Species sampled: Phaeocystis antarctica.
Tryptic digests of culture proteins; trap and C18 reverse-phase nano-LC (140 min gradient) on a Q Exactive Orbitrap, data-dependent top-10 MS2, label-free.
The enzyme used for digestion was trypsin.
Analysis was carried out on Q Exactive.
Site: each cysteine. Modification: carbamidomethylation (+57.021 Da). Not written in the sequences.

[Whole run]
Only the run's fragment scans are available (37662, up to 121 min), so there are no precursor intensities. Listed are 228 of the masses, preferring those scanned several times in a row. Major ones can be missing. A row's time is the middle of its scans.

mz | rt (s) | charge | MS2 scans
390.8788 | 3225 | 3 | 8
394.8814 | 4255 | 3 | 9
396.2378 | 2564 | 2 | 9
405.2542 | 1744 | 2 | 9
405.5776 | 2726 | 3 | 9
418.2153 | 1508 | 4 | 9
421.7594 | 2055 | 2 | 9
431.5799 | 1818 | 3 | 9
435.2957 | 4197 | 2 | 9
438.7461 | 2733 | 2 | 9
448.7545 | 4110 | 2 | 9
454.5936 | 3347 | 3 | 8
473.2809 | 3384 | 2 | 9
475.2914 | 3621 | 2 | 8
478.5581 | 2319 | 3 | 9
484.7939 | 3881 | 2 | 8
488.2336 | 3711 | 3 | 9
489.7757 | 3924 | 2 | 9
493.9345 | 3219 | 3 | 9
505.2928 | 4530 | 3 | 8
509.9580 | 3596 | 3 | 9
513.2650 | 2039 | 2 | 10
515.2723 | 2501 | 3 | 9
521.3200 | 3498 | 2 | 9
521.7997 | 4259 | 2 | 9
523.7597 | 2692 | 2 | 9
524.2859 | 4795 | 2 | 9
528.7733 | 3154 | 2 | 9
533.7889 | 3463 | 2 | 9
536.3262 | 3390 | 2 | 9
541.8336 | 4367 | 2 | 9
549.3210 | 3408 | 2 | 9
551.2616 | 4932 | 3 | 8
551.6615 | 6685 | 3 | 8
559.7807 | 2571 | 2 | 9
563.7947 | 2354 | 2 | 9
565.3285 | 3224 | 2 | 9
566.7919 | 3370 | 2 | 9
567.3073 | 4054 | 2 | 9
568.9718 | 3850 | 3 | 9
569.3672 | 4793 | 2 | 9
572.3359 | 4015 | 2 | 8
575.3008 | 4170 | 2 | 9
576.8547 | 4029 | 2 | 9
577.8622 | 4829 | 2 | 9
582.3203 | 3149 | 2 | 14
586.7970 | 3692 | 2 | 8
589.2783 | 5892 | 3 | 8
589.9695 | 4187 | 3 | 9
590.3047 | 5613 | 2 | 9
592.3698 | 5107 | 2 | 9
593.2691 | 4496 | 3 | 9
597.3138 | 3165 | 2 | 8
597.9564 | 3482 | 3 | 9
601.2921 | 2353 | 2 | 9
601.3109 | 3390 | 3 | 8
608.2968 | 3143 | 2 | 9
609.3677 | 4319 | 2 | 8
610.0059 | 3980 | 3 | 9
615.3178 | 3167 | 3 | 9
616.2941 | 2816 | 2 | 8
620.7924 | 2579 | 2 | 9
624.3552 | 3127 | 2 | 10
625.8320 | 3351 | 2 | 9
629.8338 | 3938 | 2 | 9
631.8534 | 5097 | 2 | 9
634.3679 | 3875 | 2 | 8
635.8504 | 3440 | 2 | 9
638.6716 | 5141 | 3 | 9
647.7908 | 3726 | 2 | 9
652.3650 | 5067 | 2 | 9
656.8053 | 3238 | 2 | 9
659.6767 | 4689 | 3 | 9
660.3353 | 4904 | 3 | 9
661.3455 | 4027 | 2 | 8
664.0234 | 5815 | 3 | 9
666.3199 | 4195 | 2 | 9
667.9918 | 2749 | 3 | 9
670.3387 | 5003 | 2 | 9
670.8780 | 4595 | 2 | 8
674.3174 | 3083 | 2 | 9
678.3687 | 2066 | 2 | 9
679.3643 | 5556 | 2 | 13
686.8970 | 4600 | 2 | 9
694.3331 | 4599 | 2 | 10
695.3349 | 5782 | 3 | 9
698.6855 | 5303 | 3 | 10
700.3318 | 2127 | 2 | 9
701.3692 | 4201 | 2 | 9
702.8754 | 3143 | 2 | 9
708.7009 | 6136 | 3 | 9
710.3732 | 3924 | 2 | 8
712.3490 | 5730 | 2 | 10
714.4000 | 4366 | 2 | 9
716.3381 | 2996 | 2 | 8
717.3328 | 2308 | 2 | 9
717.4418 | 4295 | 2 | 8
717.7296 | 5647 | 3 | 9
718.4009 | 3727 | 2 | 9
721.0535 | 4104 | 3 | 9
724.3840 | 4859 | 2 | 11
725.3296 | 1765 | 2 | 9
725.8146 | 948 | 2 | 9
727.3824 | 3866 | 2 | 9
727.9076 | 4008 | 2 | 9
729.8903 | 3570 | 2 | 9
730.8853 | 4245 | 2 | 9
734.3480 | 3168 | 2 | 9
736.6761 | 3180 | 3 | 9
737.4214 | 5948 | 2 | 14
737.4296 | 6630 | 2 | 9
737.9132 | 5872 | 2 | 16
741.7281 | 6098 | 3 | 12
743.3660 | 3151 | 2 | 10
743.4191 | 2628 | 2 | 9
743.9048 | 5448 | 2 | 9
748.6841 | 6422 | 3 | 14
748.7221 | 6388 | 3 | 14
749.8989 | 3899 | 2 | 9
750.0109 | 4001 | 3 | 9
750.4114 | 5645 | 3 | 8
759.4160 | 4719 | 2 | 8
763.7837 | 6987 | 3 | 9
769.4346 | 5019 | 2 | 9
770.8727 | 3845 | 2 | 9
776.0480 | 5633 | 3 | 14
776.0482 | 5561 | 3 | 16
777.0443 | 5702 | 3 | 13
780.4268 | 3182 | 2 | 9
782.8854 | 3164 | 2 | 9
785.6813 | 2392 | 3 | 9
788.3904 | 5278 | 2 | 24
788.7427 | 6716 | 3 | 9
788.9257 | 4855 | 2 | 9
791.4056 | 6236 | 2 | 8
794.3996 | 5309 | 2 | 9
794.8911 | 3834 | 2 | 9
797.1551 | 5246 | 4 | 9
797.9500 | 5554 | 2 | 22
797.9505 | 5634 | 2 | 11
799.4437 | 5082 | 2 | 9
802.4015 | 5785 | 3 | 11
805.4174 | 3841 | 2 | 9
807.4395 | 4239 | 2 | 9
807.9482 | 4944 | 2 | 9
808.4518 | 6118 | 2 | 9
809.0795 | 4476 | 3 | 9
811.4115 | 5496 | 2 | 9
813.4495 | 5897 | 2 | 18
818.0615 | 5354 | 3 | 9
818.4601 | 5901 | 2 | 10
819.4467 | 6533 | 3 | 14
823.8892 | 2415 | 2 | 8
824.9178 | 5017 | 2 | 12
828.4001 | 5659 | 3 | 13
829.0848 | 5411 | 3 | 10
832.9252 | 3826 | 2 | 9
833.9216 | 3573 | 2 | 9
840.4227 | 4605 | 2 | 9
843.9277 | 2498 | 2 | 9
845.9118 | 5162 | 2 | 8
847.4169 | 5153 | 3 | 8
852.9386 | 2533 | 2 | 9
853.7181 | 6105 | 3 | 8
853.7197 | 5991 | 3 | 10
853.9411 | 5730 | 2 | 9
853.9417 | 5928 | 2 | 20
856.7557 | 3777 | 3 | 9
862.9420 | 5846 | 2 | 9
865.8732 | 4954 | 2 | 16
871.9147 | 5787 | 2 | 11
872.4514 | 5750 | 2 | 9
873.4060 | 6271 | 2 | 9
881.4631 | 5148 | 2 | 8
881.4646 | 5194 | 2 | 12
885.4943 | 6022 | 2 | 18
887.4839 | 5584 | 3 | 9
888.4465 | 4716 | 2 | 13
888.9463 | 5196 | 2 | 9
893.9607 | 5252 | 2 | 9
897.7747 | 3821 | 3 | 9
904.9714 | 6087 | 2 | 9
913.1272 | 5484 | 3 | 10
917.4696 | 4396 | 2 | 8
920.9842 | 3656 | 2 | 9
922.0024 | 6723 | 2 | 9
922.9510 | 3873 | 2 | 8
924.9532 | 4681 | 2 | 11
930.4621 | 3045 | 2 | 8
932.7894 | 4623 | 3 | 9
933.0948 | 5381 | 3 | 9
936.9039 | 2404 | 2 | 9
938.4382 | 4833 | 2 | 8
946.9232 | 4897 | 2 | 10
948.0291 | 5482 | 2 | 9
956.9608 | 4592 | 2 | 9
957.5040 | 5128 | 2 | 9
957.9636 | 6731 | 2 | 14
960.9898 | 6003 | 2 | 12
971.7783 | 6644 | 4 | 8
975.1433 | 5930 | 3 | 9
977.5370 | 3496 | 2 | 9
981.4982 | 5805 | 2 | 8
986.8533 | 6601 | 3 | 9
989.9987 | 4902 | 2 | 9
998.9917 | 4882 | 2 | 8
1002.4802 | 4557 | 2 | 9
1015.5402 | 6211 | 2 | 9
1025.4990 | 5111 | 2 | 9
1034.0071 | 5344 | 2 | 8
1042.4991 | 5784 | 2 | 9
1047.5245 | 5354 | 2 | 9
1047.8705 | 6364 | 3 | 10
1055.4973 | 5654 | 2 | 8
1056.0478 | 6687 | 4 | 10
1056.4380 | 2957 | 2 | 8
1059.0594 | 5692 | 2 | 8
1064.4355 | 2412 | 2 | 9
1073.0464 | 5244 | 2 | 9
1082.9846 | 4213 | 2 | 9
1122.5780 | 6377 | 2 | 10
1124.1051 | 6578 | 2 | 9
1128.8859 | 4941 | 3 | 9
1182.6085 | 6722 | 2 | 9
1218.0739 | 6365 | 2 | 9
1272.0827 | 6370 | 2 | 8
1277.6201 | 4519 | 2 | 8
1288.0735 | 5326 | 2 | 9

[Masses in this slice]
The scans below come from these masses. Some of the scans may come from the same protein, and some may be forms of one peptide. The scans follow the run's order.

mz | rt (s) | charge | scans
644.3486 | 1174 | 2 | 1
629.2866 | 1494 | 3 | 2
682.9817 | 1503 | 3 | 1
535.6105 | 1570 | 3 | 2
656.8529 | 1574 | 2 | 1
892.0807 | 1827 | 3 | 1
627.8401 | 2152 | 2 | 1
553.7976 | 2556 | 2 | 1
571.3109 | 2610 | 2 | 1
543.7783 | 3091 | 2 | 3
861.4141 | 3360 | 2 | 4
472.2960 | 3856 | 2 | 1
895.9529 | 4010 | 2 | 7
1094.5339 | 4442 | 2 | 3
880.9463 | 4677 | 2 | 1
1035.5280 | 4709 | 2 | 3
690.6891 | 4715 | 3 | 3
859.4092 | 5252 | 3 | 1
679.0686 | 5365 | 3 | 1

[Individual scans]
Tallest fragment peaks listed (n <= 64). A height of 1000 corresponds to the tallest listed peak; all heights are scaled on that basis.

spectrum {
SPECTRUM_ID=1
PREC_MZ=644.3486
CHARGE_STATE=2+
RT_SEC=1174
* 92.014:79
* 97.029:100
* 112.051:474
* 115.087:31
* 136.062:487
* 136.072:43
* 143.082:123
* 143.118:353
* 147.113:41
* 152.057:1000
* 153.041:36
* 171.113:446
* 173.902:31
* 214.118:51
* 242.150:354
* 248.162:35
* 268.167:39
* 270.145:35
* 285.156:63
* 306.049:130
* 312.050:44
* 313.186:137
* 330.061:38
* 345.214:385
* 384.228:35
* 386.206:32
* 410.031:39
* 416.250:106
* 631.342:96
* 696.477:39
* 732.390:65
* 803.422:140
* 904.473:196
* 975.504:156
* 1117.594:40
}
Proposed peptide: AVAAAEAKAAAESK
Conf.: favoured
From: Uncharacterized protein (PANT1444_LOCUS9016, A0A7S0EIE4), if the peptide is right
Peak assignments: 143.118 [a2] | 147.113 [y1] | 171.113 [b2] | 214.118 [internal AAA] | 242.150 [b3] | 313.186 [b4] | 384.228 [b5] | 904.473 [y9] | 975.504 [y10] | 1117.594 [y12]

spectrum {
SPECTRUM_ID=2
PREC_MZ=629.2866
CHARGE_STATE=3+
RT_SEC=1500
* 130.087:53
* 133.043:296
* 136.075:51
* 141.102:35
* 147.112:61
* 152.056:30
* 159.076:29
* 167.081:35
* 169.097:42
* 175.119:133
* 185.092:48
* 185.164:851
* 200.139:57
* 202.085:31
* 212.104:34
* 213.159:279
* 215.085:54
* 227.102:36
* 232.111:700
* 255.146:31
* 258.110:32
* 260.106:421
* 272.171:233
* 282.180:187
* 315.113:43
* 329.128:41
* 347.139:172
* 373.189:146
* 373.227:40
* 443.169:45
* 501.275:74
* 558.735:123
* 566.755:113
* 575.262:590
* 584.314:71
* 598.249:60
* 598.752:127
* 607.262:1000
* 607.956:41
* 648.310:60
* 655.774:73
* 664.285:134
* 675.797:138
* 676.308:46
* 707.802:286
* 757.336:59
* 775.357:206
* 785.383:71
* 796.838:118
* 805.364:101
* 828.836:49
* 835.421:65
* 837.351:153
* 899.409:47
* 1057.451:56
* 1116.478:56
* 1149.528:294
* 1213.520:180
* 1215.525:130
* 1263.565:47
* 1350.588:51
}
Proposed peptide: IVCVSNPGCNHM[Oxidation]QTPR
Conf.: secure
From: Uncharacterized protein (PANT1444_LOCUS10976, A0A7S0HJ35)
Peak assignments: 133.043 [C(cam) immonium] | 175.119 [y1] | 185.164 [a2] | 212.104 [internal NP] | 213.159 [b2] | 232.111 [internal VC-CO] | 255.146 [y2-NH3] | 260.106 [internal VC] | 272.171 [y2] | 315.113 [internal PGC] | 329.128 [internal CVS-H2O] | 347.139 [internal CVS] | 373.189 [b3] | 501.275 [y4] | 558.735 [y9++] | 575.262 [y10-CH4SO++] | 584.314 [y5-CH4SO] | 598.249 [y10-H2O++] | 598.752 [y10-NH3++] | 607.262 [y10++] | 607.956 [p-CH4SO+++] | 648.310 [y5] | 655.774 [y11-NH3++] | 664.285 [y11++] | 675.797 [y12-CH4SO++] | 707.802 [y12++] | 828.836 [y14-NH3++] | 837.351 [y14++] | 899.409 [y7] | 1116.478 [y9] | 1213.520 [y10] | 1263.565 [y11-CH4SO] | 1350.588 [y12-CH4SO]

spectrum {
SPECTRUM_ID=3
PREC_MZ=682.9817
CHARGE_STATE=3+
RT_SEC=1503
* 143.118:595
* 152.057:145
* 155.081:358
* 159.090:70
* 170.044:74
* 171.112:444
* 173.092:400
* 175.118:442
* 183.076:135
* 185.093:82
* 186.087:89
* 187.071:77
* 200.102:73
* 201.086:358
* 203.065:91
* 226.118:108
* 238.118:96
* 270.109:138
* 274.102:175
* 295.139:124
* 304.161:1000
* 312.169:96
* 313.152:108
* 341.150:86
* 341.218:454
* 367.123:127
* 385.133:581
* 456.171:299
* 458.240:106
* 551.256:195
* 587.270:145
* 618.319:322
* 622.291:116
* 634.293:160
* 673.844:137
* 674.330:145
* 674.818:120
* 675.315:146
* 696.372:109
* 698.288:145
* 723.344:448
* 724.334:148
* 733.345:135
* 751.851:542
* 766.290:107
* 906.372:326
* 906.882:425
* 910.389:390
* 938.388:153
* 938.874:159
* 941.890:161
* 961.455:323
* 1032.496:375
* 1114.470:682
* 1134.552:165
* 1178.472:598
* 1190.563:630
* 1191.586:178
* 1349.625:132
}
Proposed peptide: EASDAAGPSAGTAEVDAKDER
Conf.: secure
From: Uncharacterized protein (PANT1444_LOCUS11982, A0A7S0HRB3)
Peak assignments: 155.081 [internal GP] | 173.092 [a2] | 175.118 [y1] | 183.076 [b2-H2O] | 185.093 [internal PS] | 187.071 [internal DA] | 200.102 [internal AAG] | 201.086 [b2] | 203.065 [internal SD] | 226.118 [internal AGP] | 270.109 [b3-H2O] | 274.102 [internal ASD] | 304.161 [y2] | 385.133 [b4-H2O] | 456.171 [b5-H2O] | 587.270 [y11-NH3++] | 618.319 [y5] | 622.291 [y12-H2O++] | 674.818 [y13++] | 675.315 [y13++ isotope] | 723.344 [y14++] | 733.345 [y6] | 751.851 [y15++] | 961.455 [y8] | 1032.496 [y9] | 1190.563 [y11]

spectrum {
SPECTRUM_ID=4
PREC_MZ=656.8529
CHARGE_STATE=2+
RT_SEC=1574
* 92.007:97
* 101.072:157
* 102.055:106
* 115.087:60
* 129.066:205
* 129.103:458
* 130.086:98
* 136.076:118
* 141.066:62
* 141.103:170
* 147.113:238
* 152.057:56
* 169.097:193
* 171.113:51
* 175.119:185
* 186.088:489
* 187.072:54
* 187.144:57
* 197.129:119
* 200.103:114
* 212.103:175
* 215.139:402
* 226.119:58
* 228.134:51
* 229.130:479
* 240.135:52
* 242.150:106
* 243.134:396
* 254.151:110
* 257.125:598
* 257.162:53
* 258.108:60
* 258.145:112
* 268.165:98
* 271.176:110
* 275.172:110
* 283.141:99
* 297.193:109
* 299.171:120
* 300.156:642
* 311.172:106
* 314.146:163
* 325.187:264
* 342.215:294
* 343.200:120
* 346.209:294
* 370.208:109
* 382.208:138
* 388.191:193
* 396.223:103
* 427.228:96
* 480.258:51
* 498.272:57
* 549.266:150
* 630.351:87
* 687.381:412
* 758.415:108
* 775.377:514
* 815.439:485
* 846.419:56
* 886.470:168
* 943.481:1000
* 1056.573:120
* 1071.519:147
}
Proposed peptide: AGGALGAGAGGGGIAQK
Conf.: secure
From: Uncharacterized protein (PANT1444_LOCUS11678, A0A7S0EQ26)
Peak assignments: 101.072 [a2] | 129.066 [b2] | 129.103 [y1-H2O] | 130.086 [y1-NH3] | 147.113 [y1] | 171.113 [internal LG] | 186.088 [b3] | 200.103 [internal AQ] | 228.134 [internal GGI] | 229.130 [a4] | 242.150 [internal GAL] | 257.125 [b4] | 257.162 [y2-H2O] | 258.145 [y2-NH3] | 275.172 [y2] | 299.171 [internal GGAL] | 342.215 [a5] | 346.209 [y3] | 370.208 [b5] | 427.228 [b6] | 480.258 [b7-H2O] | 498.272 [b7] | 630.351 [y7] | 687.381 [y8] | 758.415 [y9] | 815.439 [y10] | 886.470 [y11] | 1056.573 [y13]
Probable co-eluting peptide: IEGAPAPASQMNK/2 at m/z 657.33, with 243.134 [b2] | 300.156 [b3] | 775.377 [y7] | 846.419 [y8] | 1071.519 [y11]

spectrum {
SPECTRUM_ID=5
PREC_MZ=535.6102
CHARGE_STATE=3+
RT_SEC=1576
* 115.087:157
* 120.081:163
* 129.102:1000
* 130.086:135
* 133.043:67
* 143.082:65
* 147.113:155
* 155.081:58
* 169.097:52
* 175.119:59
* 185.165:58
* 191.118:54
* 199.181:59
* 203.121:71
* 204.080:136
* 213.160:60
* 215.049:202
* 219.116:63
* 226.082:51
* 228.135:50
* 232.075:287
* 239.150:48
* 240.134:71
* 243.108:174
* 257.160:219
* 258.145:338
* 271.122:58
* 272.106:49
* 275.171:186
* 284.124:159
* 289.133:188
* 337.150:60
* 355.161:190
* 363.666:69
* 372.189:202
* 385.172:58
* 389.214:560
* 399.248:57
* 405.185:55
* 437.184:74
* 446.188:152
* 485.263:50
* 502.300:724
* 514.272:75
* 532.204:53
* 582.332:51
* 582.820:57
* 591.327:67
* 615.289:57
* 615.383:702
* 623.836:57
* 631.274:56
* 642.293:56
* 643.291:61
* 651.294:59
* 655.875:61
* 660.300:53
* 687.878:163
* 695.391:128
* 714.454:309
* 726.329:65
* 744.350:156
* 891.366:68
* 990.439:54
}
Proposed peptide: ACKPGETM[Oxidation]VIINQK
Conf.: secure
From: T-complex protein 1 subunit zeta (PANT1444_LOCUS1413, A0A7S0DY82)
Peak assignments: 129.102 [y1-H2O] | 130.086 [y1-NH3] | 133.043 [C(cam) immonium] | 147.113 [y1] | 155.081 [internal PG] | 185.165 [internal VI-CO] | 204.080 [a2] | 213.160 [internal VI] | 228.135 [internal IN] | 232.075 [b2] | 243.108 [internal NQ] | 257.160 [y2-H2O] | 258.145 [y2-NH3] | 275.171 [y2] | 284.124 [internal PGE] | 289.133 [internal CK] | 363.666 [b7-H2O++] | 372.189 [y3-NH3] | 385.172 [internal PGET] | 389.214 [y3] | 437.184 [b8-H2O++] | 446.188 [b8++] | 502.300 [y4] | 532.204 [internal PGETM[Oxidation]] | 615.289 [a6] | 615.383 [y5] | 631.274 [internal PGETM[Oxidation]V] | 643.291 [b6] | 714.454 [y6] | 726.329 [b7-H2O] | 891.366 [b8] | 990.439 [b9]

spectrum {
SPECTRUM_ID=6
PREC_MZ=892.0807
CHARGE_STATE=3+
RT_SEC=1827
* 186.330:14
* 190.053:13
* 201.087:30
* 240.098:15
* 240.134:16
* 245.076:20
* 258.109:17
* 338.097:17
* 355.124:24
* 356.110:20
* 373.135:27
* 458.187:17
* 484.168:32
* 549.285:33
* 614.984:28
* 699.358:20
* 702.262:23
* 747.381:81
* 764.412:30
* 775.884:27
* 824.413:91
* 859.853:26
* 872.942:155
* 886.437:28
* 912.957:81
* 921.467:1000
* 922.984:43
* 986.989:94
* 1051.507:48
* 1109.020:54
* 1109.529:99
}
Proposed peptide: AEEQDEMPPPPARPNEPAAQSQER
Conf.: probable
From: Protein kinase domain-containing protein (PANT1444_LOCUS2802, A0A7S0E329)
Peak assignments: 201.087 [b2] | 240.098 [internal EQ-H2O] | 240.134 [internal PAA] | 245.076 [internal DE] | 258.109 [internal EQ] | 355.124 [internal EQD-H2O] | 373.135 [internal EQD] | 458.187 [b4] | 702.262 [b6] | 775.884 [y14++] | 824.413 [y15++] | 872.942 [y16++] | 886.437 [y8] | 912.957 [y17-NH3++] | 921.467 [y17++] | 986.989 [y18++] | 1051.507 [y19++] | 1109.020 [y20++] | 1109.529 [y20++ isotope]

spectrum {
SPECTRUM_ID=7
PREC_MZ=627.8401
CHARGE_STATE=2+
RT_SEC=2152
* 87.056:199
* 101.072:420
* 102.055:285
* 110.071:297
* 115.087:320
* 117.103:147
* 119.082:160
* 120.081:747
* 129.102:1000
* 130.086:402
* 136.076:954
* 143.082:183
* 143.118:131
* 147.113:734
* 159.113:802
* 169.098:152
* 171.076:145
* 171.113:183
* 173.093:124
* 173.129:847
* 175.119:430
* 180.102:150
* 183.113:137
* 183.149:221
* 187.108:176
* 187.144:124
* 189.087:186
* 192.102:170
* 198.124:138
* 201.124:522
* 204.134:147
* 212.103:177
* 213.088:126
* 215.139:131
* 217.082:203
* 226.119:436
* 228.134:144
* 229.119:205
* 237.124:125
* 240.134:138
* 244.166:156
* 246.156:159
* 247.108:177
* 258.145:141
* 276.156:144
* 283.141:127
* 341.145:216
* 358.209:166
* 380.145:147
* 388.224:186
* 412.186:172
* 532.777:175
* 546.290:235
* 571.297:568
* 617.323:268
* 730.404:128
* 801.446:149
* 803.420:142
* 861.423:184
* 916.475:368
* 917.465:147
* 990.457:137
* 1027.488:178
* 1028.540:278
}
Proposed peptide: LPQDALAGNVEK
Conf.: secure
From: Uncharacterized protein (PANT1444_LOCUS18706, A0A7S0HZV6)
Peak assignments: 87.056 [N immonium] | 101.072 [Q immonium] | 102.055 [E immonium] | 129.102 [y1-H2O] | 130.086 [y1-NH3] | 147.113 [y1] | 183.149 [a2] | 258.145 [y2-H2O] | 276.156 [y2] | 341.145 [internal PQD] | 412.186 [internal PQDA] | 546.290 [y5] | 571.297 [y11++] | 617.323 [y6] | 730.404 [y7] | 801.446 [y8] | 916.475 [y9]

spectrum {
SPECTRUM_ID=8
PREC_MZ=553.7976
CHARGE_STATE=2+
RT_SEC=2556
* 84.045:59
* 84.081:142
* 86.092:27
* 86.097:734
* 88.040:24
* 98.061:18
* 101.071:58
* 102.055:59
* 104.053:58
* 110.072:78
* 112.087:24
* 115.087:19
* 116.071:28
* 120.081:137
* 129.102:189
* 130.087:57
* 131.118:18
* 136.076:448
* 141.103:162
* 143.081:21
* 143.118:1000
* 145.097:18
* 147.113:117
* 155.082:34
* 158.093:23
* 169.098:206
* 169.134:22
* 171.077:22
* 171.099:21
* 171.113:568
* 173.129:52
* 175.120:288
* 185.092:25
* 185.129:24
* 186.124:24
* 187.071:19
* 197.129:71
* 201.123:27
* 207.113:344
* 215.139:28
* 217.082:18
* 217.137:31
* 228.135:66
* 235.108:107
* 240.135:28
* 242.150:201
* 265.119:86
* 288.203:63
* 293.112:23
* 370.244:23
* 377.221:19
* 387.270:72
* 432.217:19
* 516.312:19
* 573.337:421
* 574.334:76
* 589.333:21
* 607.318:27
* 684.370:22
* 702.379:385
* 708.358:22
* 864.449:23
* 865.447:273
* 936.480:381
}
Proposed peptide: GIAYEGEVIR
Conf.: secure
From: Ribosomal protein L6 (rpl6, G9FI75)
Peak assignments: 84.045 [E-H2O immonium] | 86.097 [L/I immonium] | 102.055 [E immonium] | 112.087 [R-NH3 immonium] | 136.076 [Y immonium] | 143.118 [a2] | 158.093 [y1-NH3] | 171.113 [b2] | 175.120 [y1] | 185.129 [internal IA] | 187.071 [internal EG] | 207.113 [internal AY-CO] | 235.108 [internal AY] | 242.150 [b3] | 265.119 [internal YE-CO] | 288.203 [y2] | 293.112 [internal YE] | 370.244 [y3-NH3] | 387.270 [y3] | 516.312 [y4] | 573.337 [y5] | 684.370 [y6-H2O] | 702.379 [y6] | 865.447 [y7] | 936.480 [y8]

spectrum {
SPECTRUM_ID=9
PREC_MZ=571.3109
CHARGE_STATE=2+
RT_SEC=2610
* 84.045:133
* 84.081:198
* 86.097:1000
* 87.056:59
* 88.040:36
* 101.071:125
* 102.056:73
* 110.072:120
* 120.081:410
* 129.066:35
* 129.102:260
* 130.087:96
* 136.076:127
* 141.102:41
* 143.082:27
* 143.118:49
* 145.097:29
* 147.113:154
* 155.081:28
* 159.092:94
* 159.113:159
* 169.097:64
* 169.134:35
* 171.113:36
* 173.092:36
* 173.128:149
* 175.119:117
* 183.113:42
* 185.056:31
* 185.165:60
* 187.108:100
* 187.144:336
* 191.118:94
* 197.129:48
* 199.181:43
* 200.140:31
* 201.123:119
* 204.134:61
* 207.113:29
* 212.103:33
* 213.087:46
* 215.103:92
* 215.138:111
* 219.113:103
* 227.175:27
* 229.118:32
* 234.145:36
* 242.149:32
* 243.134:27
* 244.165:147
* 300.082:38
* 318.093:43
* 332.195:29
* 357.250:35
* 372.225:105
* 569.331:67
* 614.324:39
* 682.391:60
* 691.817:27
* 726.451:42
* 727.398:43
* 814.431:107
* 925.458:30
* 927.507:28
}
Proposed peptide: VDISSAPDLPK
Conf.: secure
From: Vacuolar protein sorting-associated protein 45 (PANT1444_LOCUS18183, A0A7S0NCH0)
Peak assignments: 84.081 [K-NH3 immonium] | 86.097 [L/I immonium] | 88.040 [D immonium] | 129.102 [y1-H2O] | 130.087 [y1-NH3] | 147.113 [y1] | 187.108 [a2] | 215.103 [b2] | 244.165 [y2] | 357.250 [y3] | 569.331 [y5] | 727.398 [y7] | 814.431 [y8] | 927.507 [y9]

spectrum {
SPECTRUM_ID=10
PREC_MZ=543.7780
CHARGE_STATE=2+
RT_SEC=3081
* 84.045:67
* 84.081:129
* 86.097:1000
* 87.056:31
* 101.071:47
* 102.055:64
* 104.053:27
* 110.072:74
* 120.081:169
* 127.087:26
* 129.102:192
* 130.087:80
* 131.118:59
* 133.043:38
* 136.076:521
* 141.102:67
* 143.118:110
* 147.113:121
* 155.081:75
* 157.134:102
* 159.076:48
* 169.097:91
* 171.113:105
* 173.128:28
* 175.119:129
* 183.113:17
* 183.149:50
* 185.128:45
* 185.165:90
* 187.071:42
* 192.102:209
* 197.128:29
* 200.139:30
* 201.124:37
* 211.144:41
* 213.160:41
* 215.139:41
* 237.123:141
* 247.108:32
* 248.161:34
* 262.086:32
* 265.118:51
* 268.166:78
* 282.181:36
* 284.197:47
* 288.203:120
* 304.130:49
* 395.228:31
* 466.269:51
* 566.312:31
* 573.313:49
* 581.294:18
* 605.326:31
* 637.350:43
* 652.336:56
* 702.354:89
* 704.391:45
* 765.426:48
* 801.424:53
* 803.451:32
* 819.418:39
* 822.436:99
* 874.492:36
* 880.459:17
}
Proposed peptide: YTGLADAFTK
Conf.: secure
From: Mitochondrial carrier protein (PANT1444_LOCUS5938, A0A7S0EB55)
Peak assignments: 84.081 [K-NH3 immonium] | 86.097 [L/I immonium] | 120.081 [F immonium] | 129.102 [y1-H2O] | 130.087 [y1-NH3] | 136.076 [Y immonium] | 143.118 [internal GL-CO] | 147.113 [y1] | 157.134 [internal LA-CO] | 159.076 [internal TG] | 171.113 [internal GL] | 185.128 [internal LA] | 187.071 [internal AD] | 237.123 [a2] | 247.108 [b2-H2O] | 248.161 [y2] | 265.118 [b2] | 304.130 [b3-H2O] | 395.228 [y3] | 466.269 [y4] | 581.294 [y5] | 652.336 [y6] | 765.426 [y7] | 822.436 [y8]

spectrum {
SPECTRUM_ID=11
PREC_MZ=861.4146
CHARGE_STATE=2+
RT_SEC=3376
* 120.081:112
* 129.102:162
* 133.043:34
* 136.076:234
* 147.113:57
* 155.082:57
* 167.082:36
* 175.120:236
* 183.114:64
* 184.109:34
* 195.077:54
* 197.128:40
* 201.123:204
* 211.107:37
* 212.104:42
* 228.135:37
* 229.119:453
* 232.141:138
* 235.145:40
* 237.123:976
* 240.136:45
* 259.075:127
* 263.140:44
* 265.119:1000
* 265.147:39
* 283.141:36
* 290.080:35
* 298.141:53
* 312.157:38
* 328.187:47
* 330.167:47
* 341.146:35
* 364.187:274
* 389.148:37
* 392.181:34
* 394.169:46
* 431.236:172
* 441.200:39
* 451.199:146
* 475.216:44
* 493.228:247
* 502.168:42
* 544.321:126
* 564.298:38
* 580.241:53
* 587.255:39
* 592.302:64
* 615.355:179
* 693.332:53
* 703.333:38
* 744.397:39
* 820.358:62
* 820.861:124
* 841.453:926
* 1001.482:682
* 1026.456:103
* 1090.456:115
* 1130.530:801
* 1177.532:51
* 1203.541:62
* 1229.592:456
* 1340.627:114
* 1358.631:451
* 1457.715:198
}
Proposed peptide: TYVEVECPEALAQGR
Conf.: secure
From: Uncharacterized protein (PANT1444_LOCUS11678, A0A7S0EQ26)
Peak assignments: 133.043 [C(cam) immonium] | 136.076 [Y immonium] | 175.120 [y1] | 201.123 [internal VE-CO] | 211.107 [internal VE-H2O] | 229.119 [internal VE] | 232.141 [y2] | 235.145 [internal YV-CO] | 237.123 [a2] | 263.140 [internal YV] | 265.119 [b2] | 290.080 [internal EC] | 298.141 [internal PEA] | 328.187 [internal VEV] | 364.187 [b3] | 389.148 [internal VEC] | 392.181 [internal YVE] | 431.236 [y4] | 475.216 [b4-H2O] | 493.228 [b4] | 544.321 [y5] | 592.302 [b5] | 615.355 [y6] | 703.333 [b6-H2O] | 744.397 [y7] | 841.453 [y8] | 1001.482 [y9] | 1130.530 [y10] | 1229.592 [y11] | 1340.627 [y12-H2O] | 1358.631 [y12] | 1457.715 [y13]

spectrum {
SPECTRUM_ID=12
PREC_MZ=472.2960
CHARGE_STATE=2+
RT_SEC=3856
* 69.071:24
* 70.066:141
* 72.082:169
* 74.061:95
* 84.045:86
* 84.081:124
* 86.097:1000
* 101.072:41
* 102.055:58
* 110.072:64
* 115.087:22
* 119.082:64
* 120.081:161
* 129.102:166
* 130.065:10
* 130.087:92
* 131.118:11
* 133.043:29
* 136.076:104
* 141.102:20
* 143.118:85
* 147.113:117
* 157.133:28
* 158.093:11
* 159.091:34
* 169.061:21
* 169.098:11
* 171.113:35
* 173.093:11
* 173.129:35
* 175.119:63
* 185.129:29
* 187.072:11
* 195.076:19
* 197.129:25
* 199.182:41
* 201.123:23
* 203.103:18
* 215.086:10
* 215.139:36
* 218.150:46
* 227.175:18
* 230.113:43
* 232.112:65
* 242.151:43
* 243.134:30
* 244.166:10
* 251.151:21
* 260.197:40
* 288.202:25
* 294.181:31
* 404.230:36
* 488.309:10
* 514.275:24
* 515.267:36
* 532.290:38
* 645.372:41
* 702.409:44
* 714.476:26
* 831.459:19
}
Proposed peptide: TQLILDLK
Conf.: probable
From: T-complex protein 1 subunit zeta (PANT1444_LOCUS1413, A0A7S0DY82)
Peak assignments: 74.061 [a1] | 84.045 [Q-NH3 immonium] | 84.081 [K-NH3 immonium] | 86.097 [L/I immonium] | 101.072 [Q immonium] | 129.102 [y1-H2O] | 130.087 [y1-NH3] | 147.113 [y1] | 230.113 [b2] | 260.197 [y2] | 488.309 [y4] | 714.476 [y6]

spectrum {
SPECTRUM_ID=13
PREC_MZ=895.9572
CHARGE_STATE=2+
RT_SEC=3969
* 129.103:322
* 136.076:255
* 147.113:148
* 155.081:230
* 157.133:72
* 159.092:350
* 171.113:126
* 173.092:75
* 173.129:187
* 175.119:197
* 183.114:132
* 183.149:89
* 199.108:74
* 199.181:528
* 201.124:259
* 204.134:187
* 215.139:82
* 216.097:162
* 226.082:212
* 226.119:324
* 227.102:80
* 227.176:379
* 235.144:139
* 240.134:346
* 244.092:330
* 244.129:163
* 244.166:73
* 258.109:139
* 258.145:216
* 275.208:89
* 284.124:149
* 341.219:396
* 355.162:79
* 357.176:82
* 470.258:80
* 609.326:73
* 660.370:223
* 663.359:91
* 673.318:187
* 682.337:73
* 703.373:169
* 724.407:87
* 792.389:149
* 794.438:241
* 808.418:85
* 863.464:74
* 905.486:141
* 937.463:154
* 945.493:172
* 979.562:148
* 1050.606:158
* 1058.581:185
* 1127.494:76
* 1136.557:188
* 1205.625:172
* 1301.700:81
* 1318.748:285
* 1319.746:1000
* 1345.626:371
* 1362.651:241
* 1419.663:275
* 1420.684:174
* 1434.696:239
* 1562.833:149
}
Proposed peptide: ATAINDSGGVIEGAGVFGR
Conf.: secure
From: Uncharacterized protein (PANT1444_LOCUS11678, A0A7S0EQ26)
Peak assignments: 155.081 [b2-H2O] | 173.092 [b2] | 175.119 [y1] | 226.119 [b3-H2O] | 244.129 [b3] | 663.359 [y7] | 673.318 [b7] | 792.389 [y8] | 905.486 [y9] | 1205.625 [y13] | 1434.696 [y15]
Probable co-eluting peptide: VTGLGPEAQEAQEYLGK/2 at m/z 895.45, with 147.113 [y1] | 201.124 [b2] | 204.134 [y2] | 258.145 [b3] | 609.326 [y5] | 808.418 [y7] | 937.463 [y8] | 1136.557 [y10] | 1362.651 [y12]

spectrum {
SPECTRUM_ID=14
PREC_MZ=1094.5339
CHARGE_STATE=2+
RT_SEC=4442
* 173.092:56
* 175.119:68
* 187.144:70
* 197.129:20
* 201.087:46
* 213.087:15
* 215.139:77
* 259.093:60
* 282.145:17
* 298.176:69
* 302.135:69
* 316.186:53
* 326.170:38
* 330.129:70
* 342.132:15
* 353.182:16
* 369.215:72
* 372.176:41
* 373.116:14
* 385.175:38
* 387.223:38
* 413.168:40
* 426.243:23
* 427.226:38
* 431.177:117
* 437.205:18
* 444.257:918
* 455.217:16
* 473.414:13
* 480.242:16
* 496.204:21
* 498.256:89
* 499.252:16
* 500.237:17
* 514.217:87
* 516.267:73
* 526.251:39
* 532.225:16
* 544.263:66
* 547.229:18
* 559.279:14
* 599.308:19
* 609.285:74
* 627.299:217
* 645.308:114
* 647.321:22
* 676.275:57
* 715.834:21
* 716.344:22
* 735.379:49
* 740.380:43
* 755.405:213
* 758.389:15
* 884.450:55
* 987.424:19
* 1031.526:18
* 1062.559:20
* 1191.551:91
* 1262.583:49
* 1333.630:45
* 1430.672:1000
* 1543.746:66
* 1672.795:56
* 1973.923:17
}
Proposed peptide: unidentified

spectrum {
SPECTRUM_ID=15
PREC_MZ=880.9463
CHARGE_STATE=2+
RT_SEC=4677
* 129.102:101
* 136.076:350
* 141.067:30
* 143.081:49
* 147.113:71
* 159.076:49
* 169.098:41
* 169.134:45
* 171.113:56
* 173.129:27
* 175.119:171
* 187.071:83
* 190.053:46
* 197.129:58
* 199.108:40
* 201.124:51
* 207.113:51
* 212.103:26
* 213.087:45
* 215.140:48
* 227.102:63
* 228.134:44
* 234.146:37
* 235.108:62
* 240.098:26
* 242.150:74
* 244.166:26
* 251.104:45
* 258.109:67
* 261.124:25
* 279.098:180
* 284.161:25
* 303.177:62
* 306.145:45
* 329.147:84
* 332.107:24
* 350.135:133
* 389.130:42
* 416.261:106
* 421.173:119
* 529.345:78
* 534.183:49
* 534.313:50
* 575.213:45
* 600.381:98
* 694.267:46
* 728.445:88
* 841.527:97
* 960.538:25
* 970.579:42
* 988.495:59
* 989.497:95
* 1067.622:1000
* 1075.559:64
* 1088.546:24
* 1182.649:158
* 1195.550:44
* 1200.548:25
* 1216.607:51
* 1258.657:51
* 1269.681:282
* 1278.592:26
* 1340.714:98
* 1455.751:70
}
Proposed peptide: AAYDASDPELQALLQR
Conf.: secure
From: Histidinol dehydrogenase (PANT1444_LOCUS15203, A0A7S0F0K3)
Peak assignments: 136.076 [Y immonium] | 141.067 [internal AS-H2O] | 143.081 [b2] | 159.076 [internal AS] | 175.119 [y1] | 187.071 [internal DA] | 199.108 [internal PE-CO] | 207.113 [internal AY-CO] | 213.087 [internal DP] | 227.102 [internal PE] | 235.108 [internal AY] | 242.150 [internal LQ] | 251.104 [internal YD-CO] | 279.098 [internal YD] | 303.177 [y2] | 306.145 [b3] | 350.135 [internal AYD] | 389.130 [internal DASD] | 416.261 [y3] | 421.173 [b4] | 529.345 [y4] | 534.313 [y9++] | 600.381 [y5] | 694.267 [b7] | 728.445 [y6] | 841.527 [y7] | 970.579 [y8] | 1067.622 [y9] | 1182.649 [y10] | 1269.681 [y11] | 1340.714 [y12] | 1455.751 [y13]

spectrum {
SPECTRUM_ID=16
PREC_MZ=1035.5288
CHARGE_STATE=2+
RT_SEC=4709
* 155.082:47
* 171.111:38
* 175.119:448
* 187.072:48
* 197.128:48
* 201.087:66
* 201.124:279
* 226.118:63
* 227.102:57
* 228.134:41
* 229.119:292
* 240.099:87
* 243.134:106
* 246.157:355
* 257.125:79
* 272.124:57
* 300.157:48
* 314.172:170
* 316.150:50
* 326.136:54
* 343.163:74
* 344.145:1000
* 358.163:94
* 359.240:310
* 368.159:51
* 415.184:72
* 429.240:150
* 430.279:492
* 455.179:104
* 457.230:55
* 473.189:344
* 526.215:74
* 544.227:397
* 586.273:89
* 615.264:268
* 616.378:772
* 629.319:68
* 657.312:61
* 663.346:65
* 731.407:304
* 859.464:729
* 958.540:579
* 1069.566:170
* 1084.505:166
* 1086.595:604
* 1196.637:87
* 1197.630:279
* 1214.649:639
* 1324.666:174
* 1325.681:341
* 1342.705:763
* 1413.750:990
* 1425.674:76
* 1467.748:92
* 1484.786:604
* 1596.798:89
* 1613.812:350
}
Proposed peptide: IDDIEAAQQQVQDSVALAR
Conf.: secure
From: Histidinol dehydrogenase (PANT1444_LOCUS15203, A0A7S0F0K3)
Peak assignments: 175.119 [y1] | 201.087 [internal EA] | 201.124 [a2] | 228.134 [internal QV] | 229.119 [b2] | 243.134 [internal IE] | 246.157 [y2] | 257.125 [internal QQ] | 272.124 [internal EAA] | 314.172 [internal IEA] | 316.150 [a3] | 326.136 [b3-H2O] | 343.163 [internal VQD] | 344.145 [b3] | 358.163 [internal DIE] | 359.240 [y3] | 430.279 [y4] | 457.230 [b4] | 473.189 [internal DDIE] | 586.273 [b5] | 616.378 [y6] | 629.319 [a6] | 657.312 [b6] | 663.346 [y12-NH3++] | 731.407 [y7] | 859.464 [y8] | 958.540 [y9] | 1069.566 [y10-NH3] | 1086.595 [y10] | 1196.637 [y11-H2O] | 1197.630 [y11-NH3] | 1214.649 [y11] | 1325.681 [y12-NH3] | 1342.705 [y12] | 1413.750 [y13] | 1467.748 [y14-NH3] | 1484.786 [y14] | 1596.798 [y15-NH3] | 1613.812 [y15]

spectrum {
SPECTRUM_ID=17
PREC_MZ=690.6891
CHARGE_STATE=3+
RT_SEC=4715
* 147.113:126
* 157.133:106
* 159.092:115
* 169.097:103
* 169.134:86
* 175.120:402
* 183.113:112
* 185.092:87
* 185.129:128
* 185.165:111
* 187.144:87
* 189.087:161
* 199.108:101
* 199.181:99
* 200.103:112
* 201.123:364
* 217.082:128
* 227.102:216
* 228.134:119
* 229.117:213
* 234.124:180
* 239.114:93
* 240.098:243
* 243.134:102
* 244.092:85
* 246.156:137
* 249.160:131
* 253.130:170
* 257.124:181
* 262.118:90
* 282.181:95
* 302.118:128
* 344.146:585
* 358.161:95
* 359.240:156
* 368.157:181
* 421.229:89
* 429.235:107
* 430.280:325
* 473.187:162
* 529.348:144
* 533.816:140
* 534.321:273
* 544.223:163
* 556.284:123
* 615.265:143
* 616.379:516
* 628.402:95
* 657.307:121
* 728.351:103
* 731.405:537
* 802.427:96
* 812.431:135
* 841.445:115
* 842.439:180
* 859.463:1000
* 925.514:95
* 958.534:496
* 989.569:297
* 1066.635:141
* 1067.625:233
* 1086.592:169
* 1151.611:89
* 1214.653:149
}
Same neutral mass as scan 16, at another charge and at about the same time. The peaks in common include scan 16's y3, y4, y6, y7, y8, y9, y10 and y11.
Proposed peptide: IDDIEAAQQQVQDSVALAR
Conf.: secure
From: Histidinol dehydrogenase (PANT1444_LOCUS15203, A0A7S0F0K3)
Peak assignments: 157.133 [internal AL-CO] | 175.120 [y1] | 185.129 [internal AL] | 200.103 [internal AQ] | 201.123 [a2] | 228.134 [internal QV] | 229.117 [b2] | 243.134 [internal IE] | 244.092 [internal QD] | 246.156 [y2] | 257.124 [internal QQ] | 344.146 [b3] | 358.161 [internal DIE] | 359.240 [y3] | 421.229 [y8-H2O++] | 430.280 [y4] | 473.187 [internal DDIE] | 529.348 [y5] | 616.379 [y6] | 657.307 [b6] | 728.351 [b7] | 731.405 [y7] | 841.445 [y8-H2O] | 842.439 [y8-NH3] | 859.463 [y8] | 958.534 [y9] | 1086.592 [y10] | 1214.653 [y11]

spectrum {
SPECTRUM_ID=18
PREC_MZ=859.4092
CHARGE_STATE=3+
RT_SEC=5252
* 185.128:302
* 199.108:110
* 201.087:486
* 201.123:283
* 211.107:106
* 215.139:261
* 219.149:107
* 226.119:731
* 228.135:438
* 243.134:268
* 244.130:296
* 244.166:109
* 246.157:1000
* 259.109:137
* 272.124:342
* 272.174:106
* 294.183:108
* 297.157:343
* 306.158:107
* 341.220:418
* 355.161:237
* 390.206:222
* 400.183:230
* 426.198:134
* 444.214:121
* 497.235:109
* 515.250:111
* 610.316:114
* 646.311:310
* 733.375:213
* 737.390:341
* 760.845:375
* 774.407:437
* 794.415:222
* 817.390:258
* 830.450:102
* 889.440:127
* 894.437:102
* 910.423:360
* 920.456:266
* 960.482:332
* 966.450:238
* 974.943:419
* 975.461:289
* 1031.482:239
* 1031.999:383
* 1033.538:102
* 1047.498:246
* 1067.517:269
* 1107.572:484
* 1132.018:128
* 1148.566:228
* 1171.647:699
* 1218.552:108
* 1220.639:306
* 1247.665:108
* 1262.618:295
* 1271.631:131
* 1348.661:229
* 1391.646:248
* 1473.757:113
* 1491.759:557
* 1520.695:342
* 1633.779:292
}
Proposed peptide: AATAEALEWLEENTSADKGEVDAR
Conf.: secure
From: Molecular chaperone DnaK (PANT1444_LOCUS8561, A0A7S0EIE2)
Peak assignments: 185.128 [internal AL] | 201.087 [internal AE] | 215.139 [internal LE-CO] | 226.119 [b3-H2O] | 243.134 [internal LE] | 244.130 [b3] | 246.157 [y2] | 272.124 [internal AEA] | 297.157 [b4-H2O] | 426.198 [b5-H2O] | 444.214 [b5] | 497.235 [b6-H2O] | 515.250 [b6] | 610.316 [b7-H2O] | 646.311 [y6] | 760.845 [y14++] | 774.407 [y7] | 817.390 [y15++] | 889.440 [y8] | 910.423 [y16++] | 960.482 [y9] | 966.450 [y17-NH3++] | 974.943 [y17++] | 1031.482 [y18++] | 1047.498 [y10] | 1148.566 [y11] | 1262.618 [y12] | 1391.646 [y13] | 1520.695 [y14] | 1633.779 [y15]

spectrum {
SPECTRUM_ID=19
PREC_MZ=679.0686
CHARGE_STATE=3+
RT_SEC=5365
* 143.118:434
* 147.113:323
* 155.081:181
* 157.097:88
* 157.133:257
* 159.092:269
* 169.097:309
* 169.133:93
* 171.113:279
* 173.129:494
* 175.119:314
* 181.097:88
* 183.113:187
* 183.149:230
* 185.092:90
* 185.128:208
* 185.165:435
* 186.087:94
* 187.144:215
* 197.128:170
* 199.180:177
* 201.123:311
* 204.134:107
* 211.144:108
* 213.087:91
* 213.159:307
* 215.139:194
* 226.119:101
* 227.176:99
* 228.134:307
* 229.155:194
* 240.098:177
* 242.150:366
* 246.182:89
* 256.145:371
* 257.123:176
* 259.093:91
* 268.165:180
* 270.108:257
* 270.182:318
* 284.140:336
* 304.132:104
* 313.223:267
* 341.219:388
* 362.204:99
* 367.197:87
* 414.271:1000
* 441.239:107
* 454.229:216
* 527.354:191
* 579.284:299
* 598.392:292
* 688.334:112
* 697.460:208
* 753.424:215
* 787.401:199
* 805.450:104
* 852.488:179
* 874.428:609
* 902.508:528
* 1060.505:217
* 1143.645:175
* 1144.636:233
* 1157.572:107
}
Proposed peptide: ALQQQLAVLSTNAVAIPAVK
Conf.: secure
From: Histidinol dehydrogenase (PANT1444_LOCUS15203, A0A7S0F0K3)
Peak assignments: 147.113 [y1] | 157.133 [a2] | 185.128 [b2] | 229.155 [y2-NH3] | 242.150 [internal AVA] | 246.182 [y2] | 268.165 [internal PAV] | 414.271 [y4] | 527.354 [y5] | 598.392 [y6] | 697.460 [y7] | 753.424 [b7] | 852.488 [b8]

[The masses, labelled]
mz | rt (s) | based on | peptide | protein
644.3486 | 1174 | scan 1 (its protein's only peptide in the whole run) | AVAAAEAKAAAESK (uncertain) | Uncharacterized protein (A0A7S0EIE4), if the peptide is right (rests on one peptide)
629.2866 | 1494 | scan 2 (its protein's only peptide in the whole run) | IVCVSNPGCNHM[Oxidation]QTPR | Uncharacterized protein (A0A7S0HJ35) (rests on one peptide)
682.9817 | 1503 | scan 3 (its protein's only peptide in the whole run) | EASDAAGPSAGTAEVDAKDER | Uncharacterized protein (A0A7S0HRB3) (rests on one peptide)
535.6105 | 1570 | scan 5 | ACKPGETM[Oxidation]VIINQK | T-complex protein 1 subunit zeta (A0A7S0DY82)
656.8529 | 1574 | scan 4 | AGGALGAGAGGGGIAQK | Uncharacterized protein (A0A7S0EQ26)
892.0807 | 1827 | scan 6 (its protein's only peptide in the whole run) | AEEQDEMPPPPARPNEPAAQSQER | Protein kinase domain-containing protein (A0A7S0E329) (rests on one peptide)
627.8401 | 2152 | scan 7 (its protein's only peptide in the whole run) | LPQDALAGNVEK | Uncharacterized protein (A0A7S0HZV6) (rests on one peptide)
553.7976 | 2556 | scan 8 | GIAYEGEVIR | rpl6
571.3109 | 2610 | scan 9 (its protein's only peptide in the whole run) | VDISSAPDLPK | Vacuolar protein sorting-associated protein 45 (A0A7S0NCH0) (rests on one peptide)
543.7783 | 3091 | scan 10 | YTGLADAFTK | Mitochondrial carrier protein (A0A7S0EB55)
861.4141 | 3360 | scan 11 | TYVEVECPEALAQGR | Uncharacterized protein (A0A7S0EQ26)
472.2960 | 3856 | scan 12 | TQLILDLK | T-complex protein 1 subunit zeta (A0A7S0DY82)
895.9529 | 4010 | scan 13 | ATAINDSGGVIEGAGVFGR | Uncharacterized protein (A0A7S0EQ26)
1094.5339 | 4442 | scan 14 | no label | -
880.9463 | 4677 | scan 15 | AAYDASDPELQALLQR | Histidinol dehydrogenase (A0A7S0F0K3)
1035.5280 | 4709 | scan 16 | IDDIEAAQQQVQDSVALAR | Histidinol dehydrogenase (A0A7S0F0K3)
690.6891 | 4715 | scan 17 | IDDIEAAQQQVQDSVALAR | Histidinol dehydrogenase (A0A7S0F0K3)
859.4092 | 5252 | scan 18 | AATAEALEWLEENTSADKGEVDAR | Molecular chaperone DnaK (A0A7S0EIE2)
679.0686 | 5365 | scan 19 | ALQQQLAVLSTNAVAIPAVK | Histidinol dehydrogenase (A0A7S0F0K3)

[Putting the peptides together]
- Scans 4, 11 and 13: 3 peptides of Uncharacterized protein (PANT1444_LOCUS11678, A0A7S0EQ26). These scans cover residues 71-102 and 108-126 of its 240 residues.
- Scans 5 and 12: 2 peptides of T-complex protein 1 subunit zeta (PANT1444_LOCUS1413, A0A7S0DY82). These scans cover residues 276-283 and 286-299 of its 535 residues.
- Scans 15, 16, 17 and 19: 3 peptides of Histidinol dehydrogenase (PANT1444_LOCUS15203, A0A7S0F0K3). These scans cover residues 91-106, 298-317 and 409-427 of its 457 residues.